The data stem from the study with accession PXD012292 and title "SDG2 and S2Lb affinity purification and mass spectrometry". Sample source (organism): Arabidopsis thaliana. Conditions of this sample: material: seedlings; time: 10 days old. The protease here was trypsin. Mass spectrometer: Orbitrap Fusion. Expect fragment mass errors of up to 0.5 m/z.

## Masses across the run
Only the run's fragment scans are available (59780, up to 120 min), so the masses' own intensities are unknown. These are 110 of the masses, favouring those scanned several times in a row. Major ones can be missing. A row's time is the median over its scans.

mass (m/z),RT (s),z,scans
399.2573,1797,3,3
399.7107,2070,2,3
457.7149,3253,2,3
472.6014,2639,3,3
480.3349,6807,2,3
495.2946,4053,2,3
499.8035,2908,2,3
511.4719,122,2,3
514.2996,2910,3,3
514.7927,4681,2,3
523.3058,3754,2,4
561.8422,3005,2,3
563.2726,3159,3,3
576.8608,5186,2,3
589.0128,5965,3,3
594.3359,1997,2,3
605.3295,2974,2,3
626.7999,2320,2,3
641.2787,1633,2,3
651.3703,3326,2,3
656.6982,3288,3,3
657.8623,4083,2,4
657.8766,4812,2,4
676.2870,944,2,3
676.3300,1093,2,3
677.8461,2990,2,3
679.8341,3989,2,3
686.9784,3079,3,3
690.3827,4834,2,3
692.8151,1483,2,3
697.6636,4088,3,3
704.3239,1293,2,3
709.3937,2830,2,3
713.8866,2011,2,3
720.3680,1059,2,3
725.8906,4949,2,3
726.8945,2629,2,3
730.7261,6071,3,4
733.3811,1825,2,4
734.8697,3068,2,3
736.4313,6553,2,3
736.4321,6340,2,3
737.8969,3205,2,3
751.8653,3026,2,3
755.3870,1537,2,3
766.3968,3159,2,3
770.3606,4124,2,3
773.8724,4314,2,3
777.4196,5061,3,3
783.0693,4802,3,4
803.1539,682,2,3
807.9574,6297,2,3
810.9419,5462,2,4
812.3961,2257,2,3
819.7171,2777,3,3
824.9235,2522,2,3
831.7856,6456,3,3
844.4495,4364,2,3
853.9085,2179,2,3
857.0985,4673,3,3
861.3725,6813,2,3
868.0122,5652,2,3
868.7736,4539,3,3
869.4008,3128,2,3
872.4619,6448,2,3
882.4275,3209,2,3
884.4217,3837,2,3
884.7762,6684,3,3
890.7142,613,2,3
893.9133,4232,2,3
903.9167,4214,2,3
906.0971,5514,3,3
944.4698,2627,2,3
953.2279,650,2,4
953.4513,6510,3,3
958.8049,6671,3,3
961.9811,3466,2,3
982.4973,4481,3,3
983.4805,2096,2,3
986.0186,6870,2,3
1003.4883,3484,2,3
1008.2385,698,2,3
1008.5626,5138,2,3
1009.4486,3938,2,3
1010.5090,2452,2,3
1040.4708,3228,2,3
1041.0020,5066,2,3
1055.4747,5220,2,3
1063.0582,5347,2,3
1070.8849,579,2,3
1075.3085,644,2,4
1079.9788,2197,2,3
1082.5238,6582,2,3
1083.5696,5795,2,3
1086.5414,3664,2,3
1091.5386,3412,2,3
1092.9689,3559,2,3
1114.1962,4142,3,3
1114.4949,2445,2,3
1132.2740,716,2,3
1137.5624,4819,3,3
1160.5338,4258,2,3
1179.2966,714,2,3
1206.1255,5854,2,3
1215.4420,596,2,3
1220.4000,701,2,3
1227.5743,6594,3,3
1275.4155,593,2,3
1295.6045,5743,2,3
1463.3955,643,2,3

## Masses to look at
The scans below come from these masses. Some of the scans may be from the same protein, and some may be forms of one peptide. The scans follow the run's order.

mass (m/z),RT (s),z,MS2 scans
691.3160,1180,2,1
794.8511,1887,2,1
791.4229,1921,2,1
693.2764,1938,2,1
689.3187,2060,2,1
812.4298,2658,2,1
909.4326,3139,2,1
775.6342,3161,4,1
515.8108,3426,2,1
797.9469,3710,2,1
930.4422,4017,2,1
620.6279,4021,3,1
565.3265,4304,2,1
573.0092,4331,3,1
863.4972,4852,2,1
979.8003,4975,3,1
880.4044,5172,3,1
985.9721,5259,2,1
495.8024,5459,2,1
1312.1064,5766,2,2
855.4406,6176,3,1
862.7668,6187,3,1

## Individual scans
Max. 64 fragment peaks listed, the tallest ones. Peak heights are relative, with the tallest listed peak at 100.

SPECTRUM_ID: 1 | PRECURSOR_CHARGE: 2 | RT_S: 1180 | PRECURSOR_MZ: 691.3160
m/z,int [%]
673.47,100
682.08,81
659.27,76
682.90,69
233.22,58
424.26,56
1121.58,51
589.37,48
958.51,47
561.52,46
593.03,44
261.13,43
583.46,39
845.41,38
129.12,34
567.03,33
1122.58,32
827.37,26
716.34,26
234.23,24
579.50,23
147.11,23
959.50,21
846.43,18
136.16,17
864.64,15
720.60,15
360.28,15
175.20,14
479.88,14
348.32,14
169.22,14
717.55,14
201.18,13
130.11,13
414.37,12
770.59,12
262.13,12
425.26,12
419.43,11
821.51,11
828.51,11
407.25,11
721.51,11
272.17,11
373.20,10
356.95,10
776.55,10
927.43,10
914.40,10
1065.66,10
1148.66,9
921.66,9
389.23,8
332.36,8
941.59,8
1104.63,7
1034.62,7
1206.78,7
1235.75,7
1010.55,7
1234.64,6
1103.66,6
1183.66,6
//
Top hit: M(+15.99)LYIEHC(+57.02)ANSK
ID confidence: 99%
From: T-complex protein 1 subunit epsilon (CCT5, O04450)
Matched peaks:
ion	m/z
y1-H2O	129.12
Imm-Y	136.16
y1	147.11
a2	233.22
y2	234.23
b2	261.13
y3	348.32
b3-NH3	407.25
y7-H2O++	414.37
y4	419.43
b3	424.26
b3 M+1	425.26
y8++	479.88
y9++	561.52
precursor-H2O++	682.08
y6	716.34
y7-H2O	827.37
y7-H2O M+1	828.51
y7	845.41
y7 M+1	846.43
y8-NH3	941.59
y8	958.51
y8 M+1	959.50
b8	1034.62
y9-H2O	1103.66
y9-NH3	1104.63
y9	1121.58
y9 M+1	1122.58
b9	1148.66
y10	1234.64
b10	1235.75

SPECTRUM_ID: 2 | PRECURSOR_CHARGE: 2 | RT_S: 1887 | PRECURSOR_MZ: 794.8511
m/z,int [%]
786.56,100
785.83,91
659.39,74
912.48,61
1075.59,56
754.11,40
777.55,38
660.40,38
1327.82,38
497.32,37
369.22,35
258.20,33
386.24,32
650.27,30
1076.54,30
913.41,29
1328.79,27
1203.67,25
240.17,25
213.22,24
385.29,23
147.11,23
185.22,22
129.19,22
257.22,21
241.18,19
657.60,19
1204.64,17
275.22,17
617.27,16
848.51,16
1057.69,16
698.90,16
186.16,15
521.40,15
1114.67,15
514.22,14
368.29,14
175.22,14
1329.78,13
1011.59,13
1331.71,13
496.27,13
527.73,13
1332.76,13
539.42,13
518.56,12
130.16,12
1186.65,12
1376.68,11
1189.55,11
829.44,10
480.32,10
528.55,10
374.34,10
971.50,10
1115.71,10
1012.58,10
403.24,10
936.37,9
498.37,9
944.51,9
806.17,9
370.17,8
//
Top hit: QEQQYFDEM(+15.99)VQK
ID confidence: 99%
From: T-complex protein 1 subunit epsilon (CCT5, O04450)
Matched peaks:
ion	m/z
y1-H2O	129.19
y1	147.11
b2-H2O	240.17
y2-H2O	257.22
b2	258.20
y2	275.22
b3-H2O	368.29
b3-NH3	369.22
b3-NH3 M+1	370.17
y3	374.34
b3	386.24
b4-H2O	496.27
b4-NH3	497.32
b4-NH3 M+1	498.37
b4	514.22
y4	521.40
y5	650.27
b5-H2O	659.39
b5-H2O M+1	660.40
precursor-H2O++	785.83
y7	912.48
y7 M+1	913.41
y8	1075.59
y8 M+1	1076.54
y9-NH3	1186.65
y9	1203.67
y9 M+1	1204.64
y10	1331.71
y10 M+1	1332.76

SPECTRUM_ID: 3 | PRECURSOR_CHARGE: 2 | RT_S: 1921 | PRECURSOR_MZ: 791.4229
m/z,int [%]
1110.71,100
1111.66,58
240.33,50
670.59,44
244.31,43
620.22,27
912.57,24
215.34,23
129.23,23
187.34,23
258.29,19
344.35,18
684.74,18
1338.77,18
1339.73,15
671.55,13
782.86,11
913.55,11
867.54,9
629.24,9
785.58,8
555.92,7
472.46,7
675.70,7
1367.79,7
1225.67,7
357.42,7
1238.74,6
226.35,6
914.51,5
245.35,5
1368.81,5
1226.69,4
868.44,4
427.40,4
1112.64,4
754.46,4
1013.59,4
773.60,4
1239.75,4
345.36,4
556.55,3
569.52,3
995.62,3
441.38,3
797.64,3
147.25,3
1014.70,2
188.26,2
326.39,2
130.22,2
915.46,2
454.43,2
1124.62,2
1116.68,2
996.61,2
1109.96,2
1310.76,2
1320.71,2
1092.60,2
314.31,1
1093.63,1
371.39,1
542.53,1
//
Top hit: TIEKPVEDPSELPK
ID confidence: 99%
From: Glutamine synthetase, chloroplastic/mitochondrial (GLN2, Q43127)
Matched peaks:
ion	m/z
y1-H2O	129.23
y1	147.25
a2	187.34
b2	215.34
y2-H2O	226.35
y2	244.31
b3-H2O	326.39
b3	344.35
y3	357.42
b4-H2O	454.43
b4	472.46
y10++	555.92
b5	569.52
y11++	620.22
y6	670.59
y6 M+1	671.55
y12++	684.74
precursor-H2O++	782.86
y7	785.58
b7	797.64
b8	912.57
b8 M+1	913.55
y9-H2O	995.62
y9	1013.59
y9 M+1	1014.70
y10	1110.71
y10 M+1	1111.66
b11	1225.67
b11 M+1	1226.69
y11	1238.74
y11 M+1	1239.75
b12-H2O	1320.71
b12	1338.77
b12 M+1	1339.73
y12	1367.79
y12 M+1	1368.81

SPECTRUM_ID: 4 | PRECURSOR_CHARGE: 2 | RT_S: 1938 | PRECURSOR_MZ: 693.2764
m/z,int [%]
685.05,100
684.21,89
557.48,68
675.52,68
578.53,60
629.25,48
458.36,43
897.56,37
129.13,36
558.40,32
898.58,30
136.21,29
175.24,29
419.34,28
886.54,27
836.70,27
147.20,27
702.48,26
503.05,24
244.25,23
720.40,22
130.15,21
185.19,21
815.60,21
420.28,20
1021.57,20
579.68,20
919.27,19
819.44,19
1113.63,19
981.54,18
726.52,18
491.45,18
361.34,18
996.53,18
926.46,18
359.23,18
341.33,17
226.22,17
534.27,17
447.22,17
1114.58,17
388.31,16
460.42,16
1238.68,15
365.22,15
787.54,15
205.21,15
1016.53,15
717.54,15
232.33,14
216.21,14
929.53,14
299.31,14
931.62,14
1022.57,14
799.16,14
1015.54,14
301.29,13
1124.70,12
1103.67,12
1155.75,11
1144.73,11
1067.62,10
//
Top hit: M(+15.99)GC(+57.02)SDVDFPEGR
ID confidence: 95%
From: Disease resistance protein RPP5 (RPP5, F4JNB7) (or a close relative)
Matched peaks:
ion	m/z
y1	175.24
b2	205.21
y2	232.33
y3	361.34
b3	365.22
y4	458.36
precursor-H2O++	684.21
y6-H2O	702.48
y6	720.40
y7	819.44
y9	1021.57
y9 M+1	1022.57
y11	1238.68

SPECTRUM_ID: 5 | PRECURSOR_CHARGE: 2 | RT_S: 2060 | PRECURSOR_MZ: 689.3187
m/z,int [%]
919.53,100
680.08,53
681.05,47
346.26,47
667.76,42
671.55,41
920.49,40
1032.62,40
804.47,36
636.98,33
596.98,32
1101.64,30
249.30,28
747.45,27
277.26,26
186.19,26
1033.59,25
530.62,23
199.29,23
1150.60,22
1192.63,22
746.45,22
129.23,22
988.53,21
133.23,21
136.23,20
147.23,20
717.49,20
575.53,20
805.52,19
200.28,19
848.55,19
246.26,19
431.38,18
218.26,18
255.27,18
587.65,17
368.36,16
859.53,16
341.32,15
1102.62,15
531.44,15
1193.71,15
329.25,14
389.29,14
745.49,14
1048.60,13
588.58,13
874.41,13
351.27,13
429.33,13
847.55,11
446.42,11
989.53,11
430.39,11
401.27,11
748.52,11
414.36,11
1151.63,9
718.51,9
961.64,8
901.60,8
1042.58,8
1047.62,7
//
Top hit: ANC(+57.02)LDSAAEEVAK
ID confidence: 99%
From: Cellulose synthase-like protein E1 (CSLE1, Q8VZK9)
Matched peaks:
ion	m/z
y1-H2O	129.23
y1	147.23
b2	186.19
y2	218.26
b3-NH3	329.25
b3	346.26
y4-NH3	429.33
a4	431.38
y4	446.42
y5	575.53
y11++	596.98
precursor-H2O++	680.08
y7	717.49
y7 M+1	718.51
y8	804.47
y8 M+1	805.52
y9	919.53
y9 M+1	920.49
y10	1032.62
y10 M+1	1033.59
y11	1192.63
y11 M+1	1193.71

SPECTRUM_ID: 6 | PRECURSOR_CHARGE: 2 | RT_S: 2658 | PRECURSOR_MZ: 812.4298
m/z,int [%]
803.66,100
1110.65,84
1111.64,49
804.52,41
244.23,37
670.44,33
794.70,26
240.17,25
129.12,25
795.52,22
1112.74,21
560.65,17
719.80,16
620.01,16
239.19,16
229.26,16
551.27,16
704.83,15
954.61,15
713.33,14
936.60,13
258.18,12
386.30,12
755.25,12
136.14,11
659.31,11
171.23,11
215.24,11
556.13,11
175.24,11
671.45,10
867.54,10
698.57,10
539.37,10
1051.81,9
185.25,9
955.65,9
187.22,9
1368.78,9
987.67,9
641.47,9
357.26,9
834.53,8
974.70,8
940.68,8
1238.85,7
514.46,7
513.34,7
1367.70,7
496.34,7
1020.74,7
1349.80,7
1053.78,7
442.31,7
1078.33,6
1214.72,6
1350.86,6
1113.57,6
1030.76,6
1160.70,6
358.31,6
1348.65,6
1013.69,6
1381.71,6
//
Compared with scan 3, this peptide measures about 42.01 Da heavier. The peaks in common include that scan's y3, y6, y9, y10, y10++, y11, y11++ and y12. Moved by the same mass: scan 3's b3 to 386.30, b4 to 514.46, b8 to 954.61.
Top hit: (+42.01)-TIEKPVEDPSELPK
ID confidence: 80%
Runners-up: another sequence or form - 20%
From: Glutamine synthetase, chloroplastic/mitochondrial (GLN2, Q43127), if the peptide is right
Matched peaks:
ion	m/z
y1-H2O	129.12
a2	229.26
b2-H2O	239.19
b2-NH3	240.17
y2	244.23
y3	357.26
b3	386.30
b4-H2O	496.34
b4	514.46
y10++	556.13
y11++	620.01
y6	670.44
y6 M+1	671.45
precursor-H2O++	803.66
b8-H2O	936.60
b8	954.61
b8 M+1	955.65
y9	1013.69
y10	1110.65
y10 M+1	1111.64
y11	1238.85
y12-H2O	1349.80
y12-H2O M+1	1350.86
y12	1367.70

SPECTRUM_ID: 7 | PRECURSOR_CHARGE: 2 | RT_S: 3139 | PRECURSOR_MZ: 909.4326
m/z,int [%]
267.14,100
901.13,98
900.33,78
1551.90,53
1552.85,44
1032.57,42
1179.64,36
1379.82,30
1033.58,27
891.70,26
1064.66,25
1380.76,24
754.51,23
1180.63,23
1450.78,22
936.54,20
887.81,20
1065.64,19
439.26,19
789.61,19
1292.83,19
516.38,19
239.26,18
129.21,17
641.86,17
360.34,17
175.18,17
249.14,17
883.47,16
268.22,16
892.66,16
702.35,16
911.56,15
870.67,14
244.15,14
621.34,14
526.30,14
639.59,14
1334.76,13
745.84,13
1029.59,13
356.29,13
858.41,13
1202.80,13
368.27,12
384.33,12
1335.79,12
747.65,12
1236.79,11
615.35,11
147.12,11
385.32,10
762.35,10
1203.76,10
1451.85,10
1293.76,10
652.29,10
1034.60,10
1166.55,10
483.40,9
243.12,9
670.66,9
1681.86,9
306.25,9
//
Top hit: HETASIDQFSWGVANR
ID confidence: 99%
From: Glutamine synthetase, chloroplastic/mitochondrial (GLN2, Q43127)
Matched peaks:
ion	m/z
y1	175.18
a2	239.26
b2-H2O	249.14
b2	267.14
y3	360.34
b3	368.27
b4	439.26
y5	516.38
b5	526.30
b6-H2O	621.34
y6	702.35
b7	754.51
y7	789.61
precursor-H2O++	900.33
y8	936.54
b9	1029.59
y9	1064.66
y9 M+1	1065.64
y10	1179.64
y10 M+1	1180.63
y11	1292.83
y11 M+1	1293.76
y12	1379.82
y12 M+1	1380.76
y13	1450.78
y13 M+1	1451.85
y14	1551.90
y14 M+1	1552.85

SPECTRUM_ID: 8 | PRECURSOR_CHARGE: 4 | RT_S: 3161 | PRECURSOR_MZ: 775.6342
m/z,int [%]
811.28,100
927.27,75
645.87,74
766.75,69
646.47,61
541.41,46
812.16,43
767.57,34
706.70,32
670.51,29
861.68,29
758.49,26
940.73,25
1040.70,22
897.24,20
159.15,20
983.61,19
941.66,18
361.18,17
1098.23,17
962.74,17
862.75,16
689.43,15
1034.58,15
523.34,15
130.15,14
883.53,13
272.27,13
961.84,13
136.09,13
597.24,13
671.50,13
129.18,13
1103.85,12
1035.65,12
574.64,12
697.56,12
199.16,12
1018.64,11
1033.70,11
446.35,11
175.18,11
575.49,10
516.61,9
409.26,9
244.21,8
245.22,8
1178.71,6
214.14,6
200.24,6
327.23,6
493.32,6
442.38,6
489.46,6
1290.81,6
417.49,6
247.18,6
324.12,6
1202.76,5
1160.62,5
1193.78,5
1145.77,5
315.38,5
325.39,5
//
Top hit: KFNVEPTSPAAYLSSKANC(+57.02)LDSAAEEVAK as its M+2 isotope
ID confidence: 45%
Runners-up: KFNVEPTSPAAYLSSKAN(+0.98)C(+57.02)LDSAAEEVAK as its M+1 isotope - 10%; another sequence or form - 45%
From: Cellulose synthase-like protein E1 (CSLE1, Q8VZK9), if the peptide is right
Matched peaks under the best match:
ion	m/z
y1-H2O	129.18
Imm-Y	136.09
y3++	159.15
y4	446.35
b4	489.46
b16+++	574.64
y6	646.47
y13++ or b19+++	689.43
y17++	897.24
b9-NH3	983.61
b19++	1033.70
y20-H2O++	1040.70
y21++	1098.23

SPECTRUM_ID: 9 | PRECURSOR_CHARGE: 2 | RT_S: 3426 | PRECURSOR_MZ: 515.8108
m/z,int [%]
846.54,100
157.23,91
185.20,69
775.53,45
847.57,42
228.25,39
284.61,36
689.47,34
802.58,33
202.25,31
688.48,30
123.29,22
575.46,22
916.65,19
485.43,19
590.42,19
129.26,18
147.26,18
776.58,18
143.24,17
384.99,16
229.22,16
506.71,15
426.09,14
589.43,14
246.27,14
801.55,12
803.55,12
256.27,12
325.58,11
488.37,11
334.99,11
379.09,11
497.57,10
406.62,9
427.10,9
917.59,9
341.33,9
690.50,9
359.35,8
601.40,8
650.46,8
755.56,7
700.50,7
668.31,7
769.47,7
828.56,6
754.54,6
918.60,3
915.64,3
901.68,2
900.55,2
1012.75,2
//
Top hit: ALASLSELVK
ID confidence: 99%
From: E3 ubiquitin-protein ligase listerin (At5g58410, Q9FGI1)
Matched peaks:
ion	m/z
y1-H2O	129.26
y1	147.26
a2	157.23
b2	185.20
a3	228.25
y2	246.27
b3	256.27
y3-H2O	341.33
y3	359.35
y4	488.37
precursor-H2O++	506.71
y5	575.46
y6	688.48
y7	775.53
y7 M+1	776.58
y8-H2O	828.56
y8	846.54
y8 M+1	847.57

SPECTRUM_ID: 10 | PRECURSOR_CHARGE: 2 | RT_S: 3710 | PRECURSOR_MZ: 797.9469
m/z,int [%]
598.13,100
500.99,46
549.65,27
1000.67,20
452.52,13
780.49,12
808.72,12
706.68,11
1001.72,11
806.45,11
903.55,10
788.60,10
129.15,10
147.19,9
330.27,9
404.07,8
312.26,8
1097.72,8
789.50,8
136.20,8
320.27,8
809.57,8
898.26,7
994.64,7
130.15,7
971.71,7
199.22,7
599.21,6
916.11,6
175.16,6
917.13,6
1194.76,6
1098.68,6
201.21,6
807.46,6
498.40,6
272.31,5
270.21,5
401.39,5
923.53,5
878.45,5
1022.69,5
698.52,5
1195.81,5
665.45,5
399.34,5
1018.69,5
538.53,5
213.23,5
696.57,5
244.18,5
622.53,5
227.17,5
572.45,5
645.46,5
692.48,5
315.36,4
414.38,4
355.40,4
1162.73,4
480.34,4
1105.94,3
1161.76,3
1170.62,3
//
Top hit: (+42.01)-SSIAPPPPPPPPVTAK
ID confidence: 80%
Runners-up: another sequence or form - 20%
From: Dihydrolipoyllysine-residue acetyltransferase component 4 of pyruvate dehydrogenase complex, chloroplastic (LTA2, Q9SQI8), if the peptide is right
Matched peaks:
ion	m/z
y1-H2O	129.15
y1	147.19
b2-H2O	199.22
y2-NH3	201.21
b3-H2O	312.26
b3	330.27
y8++	404.07
y9++	452.52
b5-H2O	480.34
y10++	500.99
y11++	549.65
y12++	598.13
y8	806.45
y8 M+1	807.46
y9	903.55
y10	1000.67
y10 M+1	1001.72
y11	1097.72
y11 M+1	1098.68
y12	1194.76
y12 M+1	1195.81

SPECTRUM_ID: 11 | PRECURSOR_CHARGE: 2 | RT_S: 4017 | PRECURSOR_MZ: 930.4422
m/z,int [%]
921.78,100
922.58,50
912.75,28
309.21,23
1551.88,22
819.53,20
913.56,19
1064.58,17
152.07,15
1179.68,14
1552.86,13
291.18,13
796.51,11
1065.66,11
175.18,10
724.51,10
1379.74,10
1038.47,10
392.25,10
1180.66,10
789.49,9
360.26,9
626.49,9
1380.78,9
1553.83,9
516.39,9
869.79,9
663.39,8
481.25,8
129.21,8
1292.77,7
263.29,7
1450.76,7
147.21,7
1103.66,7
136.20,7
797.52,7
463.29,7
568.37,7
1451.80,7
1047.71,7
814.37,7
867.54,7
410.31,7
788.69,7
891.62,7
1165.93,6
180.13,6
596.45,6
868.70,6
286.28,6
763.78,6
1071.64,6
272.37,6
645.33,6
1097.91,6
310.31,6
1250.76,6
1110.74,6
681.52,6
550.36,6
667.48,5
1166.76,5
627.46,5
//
Compared with scan 7, the neutral mass is about 42.02 Da heavier. Shared peaks include that scan's y5, y7, y9, y10, y11, y12, y13 and y14. Shifted by that mass: scan 7's b2 to 309.21, b3 to 410.31, b4 to 481.25, b5 to 568.37, b7 to 796.51.
Top hit: (+42.01)-HETASIDQFSWGVANR
ID confidence: 85%
Runners-up: another sequence or form - 15%
From: Glutamine synthetase, chloroplastic/mitochondrial (GLN2, Q43127)
Matched peaks:
ion	m/z
a1	152.07
y1	175.18
b1	180.13
b2-H2O	291.18
b2	309.21
y3	360.26
b3-H2O	392.25
b3	410.31
b4-H2O	463.29
b4	481.25
y5	516.39
b5-H2O	550.36
b5	568.37
b6-H2O	663.39
y7	789.49
b7	796.51
b7 M+1	797.52
precursor-H2O++	921.78
y9-NH3	1047.71
y9	1064.58
y9 M+1	1065.66
b9	1071.64
y10	1179.68
y10 M+1	1180.66
y11	1292.77
y12	1379.74
y12 M+1	1380.78
y13	1450.76
y13 M+1	1451.80
y14	1551.88
y14 M+1	1552.86

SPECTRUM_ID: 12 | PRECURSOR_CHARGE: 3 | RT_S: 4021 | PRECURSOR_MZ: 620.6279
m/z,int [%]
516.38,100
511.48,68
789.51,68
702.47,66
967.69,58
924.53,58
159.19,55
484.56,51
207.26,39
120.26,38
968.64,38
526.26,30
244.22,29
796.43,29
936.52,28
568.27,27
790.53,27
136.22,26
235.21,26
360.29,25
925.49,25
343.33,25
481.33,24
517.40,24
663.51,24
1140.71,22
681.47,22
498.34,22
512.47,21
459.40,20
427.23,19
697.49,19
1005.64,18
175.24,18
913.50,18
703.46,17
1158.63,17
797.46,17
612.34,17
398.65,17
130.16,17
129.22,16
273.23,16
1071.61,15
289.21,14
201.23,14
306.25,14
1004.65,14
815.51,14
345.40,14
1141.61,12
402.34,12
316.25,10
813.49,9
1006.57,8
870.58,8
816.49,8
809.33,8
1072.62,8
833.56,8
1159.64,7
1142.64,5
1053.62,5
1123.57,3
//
Top hit: (+42.01)-HETASIDQFSWGVANR
ID confidence: 25%
Runners-up: another sequence or form - 75%
From: Glutamine synthetase, chloroplastic/mitochondrial (GLN2, Q43127), if the peptide is right
Matched peaks:
ion	m/z
Imm-F	120.26
Imm-W	159.19
y1	175.24
y2	289.21
y3	360.29
y4	459.40
b4	481.33
y5-H2O	498.34
y5	516.38
y5 M+1	517.40
b5	568.27
b6 or y12-H2O++	681.47
y6	702.47
y6 M+1	703.46
y7	789.51
y7 M+1	790.53
b7	796.43
b7 M+1	797.46
b8	924.53
b8 M+1	925.49
y8	936.52
b9-H2O	1053.62
b9	1071.61
b9 M+1	1072.62
b10	1158.63
b10 M+1	1159.64

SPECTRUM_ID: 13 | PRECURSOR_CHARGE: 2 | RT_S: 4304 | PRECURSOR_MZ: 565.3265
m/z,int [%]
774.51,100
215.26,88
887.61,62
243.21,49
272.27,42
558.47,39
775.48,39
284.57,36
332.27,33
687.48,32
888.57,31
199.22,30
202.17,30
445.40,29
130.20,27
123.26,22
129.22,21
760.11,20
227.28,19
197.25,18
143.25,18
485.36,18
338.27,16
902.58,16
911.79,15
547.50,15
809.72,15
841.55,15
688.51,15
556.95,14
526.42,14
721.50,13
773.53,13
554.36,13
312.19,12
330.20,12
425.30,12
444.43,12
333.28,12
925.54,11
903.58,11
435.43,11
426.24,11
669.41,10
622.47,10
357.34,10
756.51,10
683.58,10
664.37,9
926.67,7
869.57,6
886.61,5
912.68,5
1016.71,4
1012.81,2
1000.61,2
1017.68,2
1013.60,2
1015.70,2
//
Top hit: ELLSEILGQK
ID confidence: 99%
From: Disease resistance protein RPP5 (RPP5, F4JNB7) (or a close relative)
Matched peaks:
ion	m/z
y1-NH3	130.20
a2	215.26
b2	243.21
y3	332.27
b3-H2O	338.27
b4-H2O	425.30
y8++	444.43
y4	445.40
b5-H2O	554.36
y5	558.47
y6	687.48
y6 M+1	688.51
y7-H2O	756.51
y7	774.51
y7 M+1	775.48
y8-H2O	869.57
y8	887.61
y8 M+1	888.57
y9	1000.61

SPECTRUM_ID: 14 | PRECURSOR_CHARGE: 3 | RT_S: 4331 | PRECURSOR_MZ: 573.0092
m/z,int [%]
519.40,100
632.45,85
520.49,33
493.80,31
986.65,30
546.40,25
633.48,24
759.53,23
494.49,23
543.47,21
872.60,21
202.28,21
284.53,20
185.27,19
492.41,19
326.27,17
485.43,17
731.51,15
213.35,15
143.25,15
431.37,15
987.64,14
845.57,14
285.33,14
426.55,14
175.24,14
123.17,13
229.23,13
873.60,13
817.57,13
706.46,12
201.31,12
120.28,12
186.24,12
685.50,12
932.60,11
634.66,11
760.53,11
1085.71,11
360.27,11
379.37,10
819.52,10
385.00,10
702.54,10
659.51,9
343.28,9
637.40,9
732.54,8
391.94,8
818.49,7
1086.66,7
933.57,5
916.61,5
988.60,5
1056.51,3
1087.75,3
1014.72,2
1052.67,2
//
Top hit: LAGHLPLGLNVLGSSLR
ID confidence: 99%
From: Disease resistance protein RPP5 (RPP5, F4JNB7)
Matched peaks:
ion	m/z
y1	175.24
b2	185.27
b4	379.37
b5	492.41
b10++	493.80
y5	519.40
y5 M+1	520.49
b11++	543.47
y6	632.45
y6 M+1	633.48
b7	702.54
b15-H2O++	706.46
y7	731.51
y7 M+1	732.54
b8	759.53
b8 M+1	760.53
y8	845.57
b9	872.60
b9 M+1	873.60
b10	986.65
b10 M+1	987.64
b11	1085.71
b11 M+1	1086.66

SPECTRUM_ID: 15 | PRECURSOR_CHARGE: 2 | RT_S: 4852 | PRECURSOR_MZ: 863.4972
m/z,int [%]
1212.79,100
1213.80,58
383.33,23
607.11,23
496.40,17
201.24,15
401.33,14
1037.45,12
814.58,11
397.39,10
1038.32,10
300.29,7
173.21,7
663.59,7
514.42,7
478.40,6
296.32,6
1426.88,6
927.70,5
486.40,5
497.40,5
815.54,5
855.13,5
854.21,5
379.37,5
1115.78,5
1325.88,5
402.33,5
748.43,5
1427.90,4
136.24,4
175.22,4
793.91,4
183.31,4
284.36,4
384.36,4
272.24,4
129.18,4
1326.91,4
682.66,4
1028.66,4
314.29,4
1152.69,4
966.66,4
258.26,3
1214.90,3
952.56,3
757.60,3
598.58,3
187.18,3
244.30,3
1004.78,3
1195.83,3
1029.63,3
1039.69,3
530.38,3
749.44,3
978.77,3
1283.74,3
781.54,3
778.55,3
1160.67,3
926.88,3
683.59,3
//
Top hit: SLVTLPSTIGNLQNLR
ID confidence: 99%
From: Disease resistance protein RPP5 (RPP5, F4JNB7)
Matched peaks:
ion	m/z
a2	173.21
y1	175.22
b2-H2O	183.31
b2	201.24
a3	272.24
b3	300.29
b4-H2O	383.33
b4	401.33
y3	402.33
a5	486.40
b5-H2O	496.40
b5	514.42
y4	530.38
y11++	607.11
y12++	663.59
y6	757.60
b8-H2O	781.54
y7	814.58
y7 M+1	815.54
y8	927.70
y9	1028.66
y10	1115.78
y11-NH3	1195.83
y11	1212.79
y11 M+1	1213.80
y12	1325.88
y12 M+1	1326.91
y13	1426.88
y13 M+1	1427.90

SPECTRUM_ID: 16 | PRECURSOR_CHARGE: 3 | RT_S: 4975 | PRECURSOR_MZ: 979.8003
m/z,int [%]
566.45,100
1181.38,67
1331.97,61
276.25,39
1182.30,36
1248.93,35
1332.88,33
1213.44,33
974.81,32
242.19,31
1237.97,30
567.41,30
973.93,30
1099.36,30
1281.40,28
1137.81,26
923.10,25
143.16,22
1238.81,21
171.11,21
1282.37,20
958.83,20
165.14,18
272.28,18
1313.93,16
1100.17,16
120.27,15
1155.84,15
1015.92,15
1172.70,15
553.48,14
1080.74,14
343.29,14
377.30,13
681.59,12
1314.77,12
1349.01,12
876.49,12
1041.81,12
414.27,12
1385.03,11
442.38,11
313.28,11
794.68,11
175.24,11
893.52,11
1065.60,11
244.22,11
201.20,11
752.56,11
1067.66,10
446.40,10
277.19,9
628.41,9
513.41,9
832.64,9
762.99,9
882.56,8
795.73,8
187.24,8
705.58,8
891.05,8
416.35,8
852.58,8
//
Top hit: FQTSLSNEDSASFLDLDSEVAQHLQR
ID confidence: 99%
From: E3 ubiquitin-protein ligase listerin (At5g58410, Q9FGI1)
Matched peaks:
ion	m/z
y1	175.24
b2	276.25
b3	377.30
y3	416.35
y4	553.48
y5	681.59
y6	752.56
y17++	958.83
precursor-H2O+++	973.93
y18++	1015.92
y9	1067.66
y19++	1080.74
y20++	1137.81
y21++	1181.38
y22++	1237.97
y23++	1281.40
y24++	1331.97

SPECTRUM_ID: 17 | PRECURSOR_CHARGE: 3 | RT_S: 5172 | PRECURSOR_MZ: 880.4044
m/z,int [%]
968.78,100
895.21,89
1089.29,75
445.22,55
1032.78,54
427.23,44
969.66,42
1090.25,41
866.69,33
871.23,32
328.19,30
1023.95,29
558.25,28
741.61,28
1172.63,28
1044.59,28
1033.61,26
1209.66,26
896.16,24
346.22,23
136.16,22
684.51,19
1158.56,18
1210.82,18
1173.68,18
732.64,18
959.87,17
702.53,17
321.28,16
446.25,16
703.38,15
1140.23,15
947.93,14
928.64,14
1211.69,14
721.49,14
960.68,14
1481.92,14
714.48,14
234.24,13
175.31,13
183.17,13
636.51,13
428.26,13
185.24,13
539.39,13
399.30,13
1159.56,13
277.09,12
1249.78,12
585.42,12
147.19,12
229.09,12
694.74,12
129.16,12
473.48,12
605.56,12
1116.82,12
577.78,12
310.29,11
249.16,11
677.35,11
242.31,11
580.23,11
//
Top hit: FEFDVNNYEPLVQTC(+57.02)M(+15.99)TTLSSK
ID confidence: 90%
From: T-complex protein 1 subunit epsilon (CCT5, O04450)
Matched peaks:
ion	m/z
y1-H2O	129.16
Imm-Y	136.16
y1	147.19
y2	234.24
a2	249.16
b2	277.09
y3	321.28
b4	539.39
y6 or y11++	636.51
y13-H2O++	732.64
y13++	741.61
b7	866.69
y9	1044.59
b9	1158.56
b9 M+1	1159.56
y10	1172.63
y10 M+1	1173.68
y13	1481.92

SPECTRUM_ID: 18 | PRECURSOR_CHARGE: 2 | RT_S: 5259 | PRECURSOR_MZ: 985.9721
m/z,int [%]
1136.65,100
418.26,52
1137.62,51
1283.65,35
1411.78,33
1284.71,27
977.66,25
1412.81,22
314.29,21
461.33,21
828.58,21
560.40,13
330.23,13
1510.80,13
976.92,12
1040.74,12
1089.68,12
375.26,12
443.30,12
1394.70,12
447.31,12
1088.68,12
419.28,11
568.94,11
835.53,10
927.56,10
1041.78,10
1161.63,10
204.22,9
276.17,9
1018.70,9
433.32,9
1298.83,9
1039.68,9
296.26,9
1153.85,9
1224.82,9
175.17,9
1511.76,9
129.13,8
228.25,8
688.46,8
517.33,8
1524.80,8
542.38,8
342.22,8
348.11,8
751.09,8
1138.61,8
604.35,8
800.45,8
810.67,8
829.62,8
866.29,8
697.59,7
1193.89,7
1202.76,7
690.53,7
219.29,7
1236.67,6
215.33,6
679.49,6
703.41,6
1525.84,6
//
Top hit: EIAFVQFPQC(+57.02)FDNVTR
ID confidence: 99%
From: Cellulose synthase-like protein E1 (CSLE1, Q8VZK9)
Matched peaks:
ion	m/z
y1	175.17
a2	215.33
y2	276.17
b3-H2O	296.26
b3	314.29
y3	375.26
a4	433.32
b4-H2O	443.30
b4	461.33
b5-H2O	542.38
b5	560.40
y9++	568.94
y5	604.35
b6	688.46
y11-H2O++	697.59
b7	835.53
precursor-H2O++	976.92
y8	1039.68
y9	1136.65
y9 M+1	1137.62
b10-H2O	1202.76
y10	1283.65
y10 M+1	1284.71
y11-NH3	1394.70
y11	1411.78
y11 M+1	1412.81
y12	1510.80
y12 M+1	1511.76

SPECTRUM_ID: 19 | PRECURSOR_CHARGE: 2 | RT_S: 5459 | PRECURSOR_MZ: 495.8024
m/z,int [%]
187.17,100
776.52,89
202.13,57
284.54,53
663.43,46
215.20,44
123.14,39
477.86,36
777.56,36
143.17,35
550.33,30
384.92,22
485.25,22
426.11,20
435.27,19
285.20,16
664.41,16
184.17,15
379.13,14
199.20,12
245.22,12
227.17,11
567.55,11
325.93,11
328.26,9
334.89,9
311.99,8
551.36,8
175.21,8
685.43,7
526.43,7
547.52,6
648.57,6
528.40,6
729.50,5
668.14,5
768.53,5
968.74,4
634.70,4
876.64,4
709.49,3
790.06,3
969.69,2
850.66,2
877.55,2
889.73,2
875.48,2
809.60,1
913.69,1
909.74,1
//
Top hit: TLLLDLFR
ID confidence: 90%
From: E3 ubiquitin-protein ligase listerin (At5g58410, Q9FGI1)
Matched peaks:
ion	m/z
y1	175.21
a2	187.17
b2	215.20
b3	328.26
y3	435.27
a5	528.40
y4	550.33
y4 M+1	551.36
y5	663.43
y5 M+1	664.41
y6	776.52
y6 M+1	777.56

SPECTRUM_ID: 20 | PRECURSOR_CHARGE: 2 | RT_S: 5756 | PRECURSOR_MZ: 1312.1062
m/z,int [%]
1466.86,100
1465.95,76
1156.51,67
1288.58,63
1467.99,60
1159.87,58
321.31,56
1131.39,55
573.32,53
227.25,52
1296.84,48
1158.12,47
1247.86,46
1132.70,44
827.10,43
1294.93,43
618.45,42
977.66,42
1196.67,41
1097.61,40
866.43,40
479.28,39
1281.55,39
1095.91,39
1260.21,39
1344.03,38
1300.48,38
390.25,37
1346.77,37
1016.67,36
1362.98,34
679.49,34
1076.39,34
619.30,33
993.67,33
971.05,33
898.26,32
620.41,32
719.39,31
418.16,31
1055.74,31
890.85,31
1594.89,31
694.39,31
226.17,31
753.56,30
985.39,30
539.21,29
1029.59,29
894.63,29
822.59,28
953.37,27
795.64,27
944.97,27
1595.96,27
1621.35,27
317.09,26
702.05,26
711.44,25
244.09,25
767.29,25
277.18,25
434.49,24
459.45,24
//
Relative to scan 17, the neutral mass is about 15.99 Da lighter. Recurring here: scan 17's b2, b4, b7 and y3. Shifted by that mass: scan 17's y10 to 1156.51, y13 to 1465.95.
Top hit: FEFDVNNYEPLVQTC(+57.02)MTTLSSK
ID confidence: 99%
From: T-complex protein 1 subunit epsilon (CCT5, O04450)
Matched peaks:
ion	m/z
b2	277.18
y3	321.31
y4	434.49
b4	539.21
y7	767.29
b7	866.43
y17++	993.67
b8	1029.59
y10	1156.51
y13	1465.95
y14	1594.89

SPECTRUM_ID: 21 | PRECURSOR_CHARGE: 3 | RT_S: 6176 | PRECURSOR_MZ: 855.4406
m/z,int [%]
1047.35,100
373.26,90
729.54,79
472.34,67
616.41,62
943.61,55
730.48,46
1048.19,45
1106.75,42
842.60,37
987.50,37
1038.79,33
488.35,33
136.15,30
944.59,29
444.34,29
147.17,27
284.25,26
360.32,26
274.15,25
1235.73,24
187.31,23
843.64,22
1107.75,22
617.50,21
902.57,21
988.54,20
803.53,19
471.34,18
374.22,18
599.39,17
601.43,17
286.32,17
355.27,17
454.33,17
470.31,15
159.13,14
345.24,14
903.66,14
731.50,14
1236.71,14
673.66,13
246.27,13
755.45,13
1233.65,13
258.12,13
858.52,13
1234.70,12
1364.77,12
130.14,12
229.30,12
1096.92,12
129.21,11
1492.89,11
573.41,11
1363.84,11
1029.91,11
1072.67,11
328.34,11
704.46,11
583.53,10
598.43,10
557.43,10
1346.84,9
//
Top hit: VSGEVPWFGIEQEYTLLQQNVK
ID confidence: 99%
From: Glutamine synthetase, chloroplastic/mitochondrial (GLN2, Q43127)
Matched peaks:
ion	m/z
y1-H2O	129.21
y1-NH3	130.14
Imm-Y	136.15
y1	147.17
Imm-W	159.13
b2 or b4++	187.31
y2-NH3	229.30
y2	246.27
a4	345.24
b4-H2O	355.27
y3	360.32
b4	373.26
b4 M+1	374.22
a5	444.34
b5-H2O	454.33
y4-H2O	470.31
y4-NH3	471.34
b5	472.34
y4	488.35
y5-H2O	598.43
y5-NH3	599.39
b11++	601.43
y5	616.41
y5 M+1	617.50
y11-H2O++	673.66
y6	729.54
y6 M+1	730.48
b7	755.45
y13++	803.53
y7	842.60
y7 M+1	843.64
b8	902.57
b8 M+1	903.66
y8	943.61
y8 M+1	944.59
y17++	1047.35
b10	1072.67
y18++	1096.92
y9	1106.75
y9 M+1	1107.75
y10	1235.73
y10 M+1	1236.71
y11	1363.84
y12	1492.89

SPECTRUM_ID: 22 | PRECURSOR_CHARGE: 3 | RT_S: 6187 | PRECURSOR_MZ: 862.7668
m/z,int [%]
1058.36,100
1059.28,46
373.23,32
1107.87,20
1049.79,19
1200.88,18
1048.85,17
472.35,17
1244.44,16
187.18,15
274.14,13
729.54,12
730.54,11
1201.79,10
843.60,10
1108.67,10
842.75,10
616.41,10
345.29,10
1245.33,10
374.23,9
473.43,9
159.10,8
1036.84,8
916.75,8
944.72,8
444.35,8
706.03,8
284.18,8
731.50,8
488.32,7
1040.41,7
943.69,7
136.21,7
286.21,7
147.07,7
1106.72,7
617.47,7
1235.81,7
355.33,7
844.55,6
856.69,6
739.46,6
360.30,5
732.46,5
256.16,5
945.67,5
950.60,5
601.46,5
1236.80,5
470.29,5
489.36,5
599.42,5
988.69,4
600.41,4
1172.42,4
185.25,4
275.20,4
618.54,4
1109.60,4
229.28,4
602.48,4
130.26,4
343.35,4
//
Against scan 21, this peptide measures about 21.98 Da heavier. The peaks in common include that scan's y1, y3, y4, y5, y6, y8, y9 and y10. Shifted by that mass, divided by the ion's charge: scan 21's y17++ to 1058.36, y18++ to 1107.87.
Top hit: VSGEVPWFGIEQEYTLLQQNVK and a sodium ion in place of a proton (+21.982 Da), position not fixed by the fragments
ID confidence: 90%
From: Glutamine synthetase, chloroplastic/mitochondrial (GLN2, Q43127)
Matched peaks:
ion	m/z
y1-NH3	130.26
Imm-Y	136.21
y1	147.07
Imm-W	159.10
b2	187.18
y2-NH3	229.28
y3-NH3	343.35
a4	345.29
b4-H2O	355.33
y3	360.30
b4	373.23
b4 M+1	374.23
a5	444.35
y4-H2O	470.29
b5	472.35
y4	488.32
y5-NH3	599.42
y5	616.41
y6	729.54
y7 or y14++	842.75
y15++	916.75
y8	943.69
y17++	1058.36
y9	1106.72
y18++	1107.87
y20++	1200.88
y10	1235.81
y10 M+1	1236.80
y21++	1244.44

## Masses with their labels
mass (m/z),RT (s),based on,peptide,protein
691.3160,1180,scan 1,M(+15.99)LYIEHC(+57.02)ANSK,CCT5
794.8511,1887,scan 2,QEQQYFDEM(+15.99)VQK,CCT5
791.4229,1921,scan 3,TIEKPVEDPSELPK,GLN2
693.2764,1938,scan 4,M(+15.99)GC(+57.02)SDVDFPEGR,RPP5 (or a close relative)
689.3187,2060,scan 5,ANC(+57.02)LDSAAEEVAK,CSLE1
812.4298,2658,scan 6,(+42.01)-TIEKPVEDPSELPK (uncertain),"GLN2, if the peptide is right"
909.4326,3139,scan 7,HETASIDQFSWGVANR,GLN2
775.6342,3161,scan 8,KFNVEPTSPAAYLSSKANC(+57.02)LDSAAEEVAK as its M+2 isotope (only a guess),"CSLE1, if the peptide is right"
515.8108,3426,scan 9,ALASLSELVK,At5g58410
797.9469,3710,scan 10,(+42.01)-SSIAPPPPPPPPVTAK (uncertain),"LTA2, if the peptide is right"
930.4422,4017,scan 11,(+42.01)-HETASIDQFSWGVANR,GLN2
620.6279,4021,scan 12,(+42.01)-HETASIDQFSWGVANR (only a guess),"GLN2, if the peptide is right"
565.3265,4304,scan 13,ELLSEILGQK,RPP5 (or a close relative)
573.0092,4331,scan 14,LAGHLPLGLNVLGSSLR,RPP5
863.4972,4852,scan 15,SLVTLPSTIGNLQNLR,RPP5
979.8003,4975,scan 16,FQTSLSNEDSASFLDLDSEVAQHLQR,At5g58410
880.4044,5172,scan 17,FEFDVNNYEPLVQTC(+57.02)M(+15.99)TTLSSK,CCT5
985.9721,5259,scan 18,EIAFVQFPQC(+57.02)FDNVTR,CSLE1
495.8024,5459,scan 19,TLLLDLFR,At5g58410
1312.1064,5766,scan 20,FEFDVNNYEPLVQTC(+57.02)MTTLSSK,CCT5
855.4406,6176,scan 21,VSGEVPWFGIEQEYTLLQQNVK,GLN2
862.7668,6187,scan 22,VSGEVPWFGIEQEYTLLQQNVK with a sodium ion in place of a proton (+21.982 Da) (unlocalised),GLN2

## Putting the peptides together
- Scans 1, 2, 17 and 20: 3 peptides of T-complex protein 1 subunit epsilon (CCT5, O04450). These scans cover residues 151-172, 276-287 and 367-377 of its 535 residues.
- Scans 3, 7, 11, 21 and 22: 3 peptides of Glutamine synthetase, chloroplastic/mitochondrial (GLN2, Q43127). These scans cover residues 97-110, 177-198 and 354-369 of its 430 residues. Scans 6 and 12 may belong here too.
- Scans 4, 13, 14 and 15: 4 peptides of Disease resistance protein RPP5 (RPP5, F4JNB7). These scans cover residues 263-272, 377-393, 847-858 and 1041-1056 of its 1449 residues. 2 of the peptides could also come from a close relative.
- Scans 5 and 18: 2 peptides of Cellulose synthase-like protein E1 (CSLE1, Q8VZK9). These scans cover residues 194-206 and 335-350 of its 729 residues. Scan 8 may belong here too.
- Scans 9, 16 and 19: 3 peptides of E3 ubiquitin-protein ligase listerin (At5g58410, Q9FGI1). These scans cover residues 44-69, 81-90 and 1256-1263 of its 1873 residues.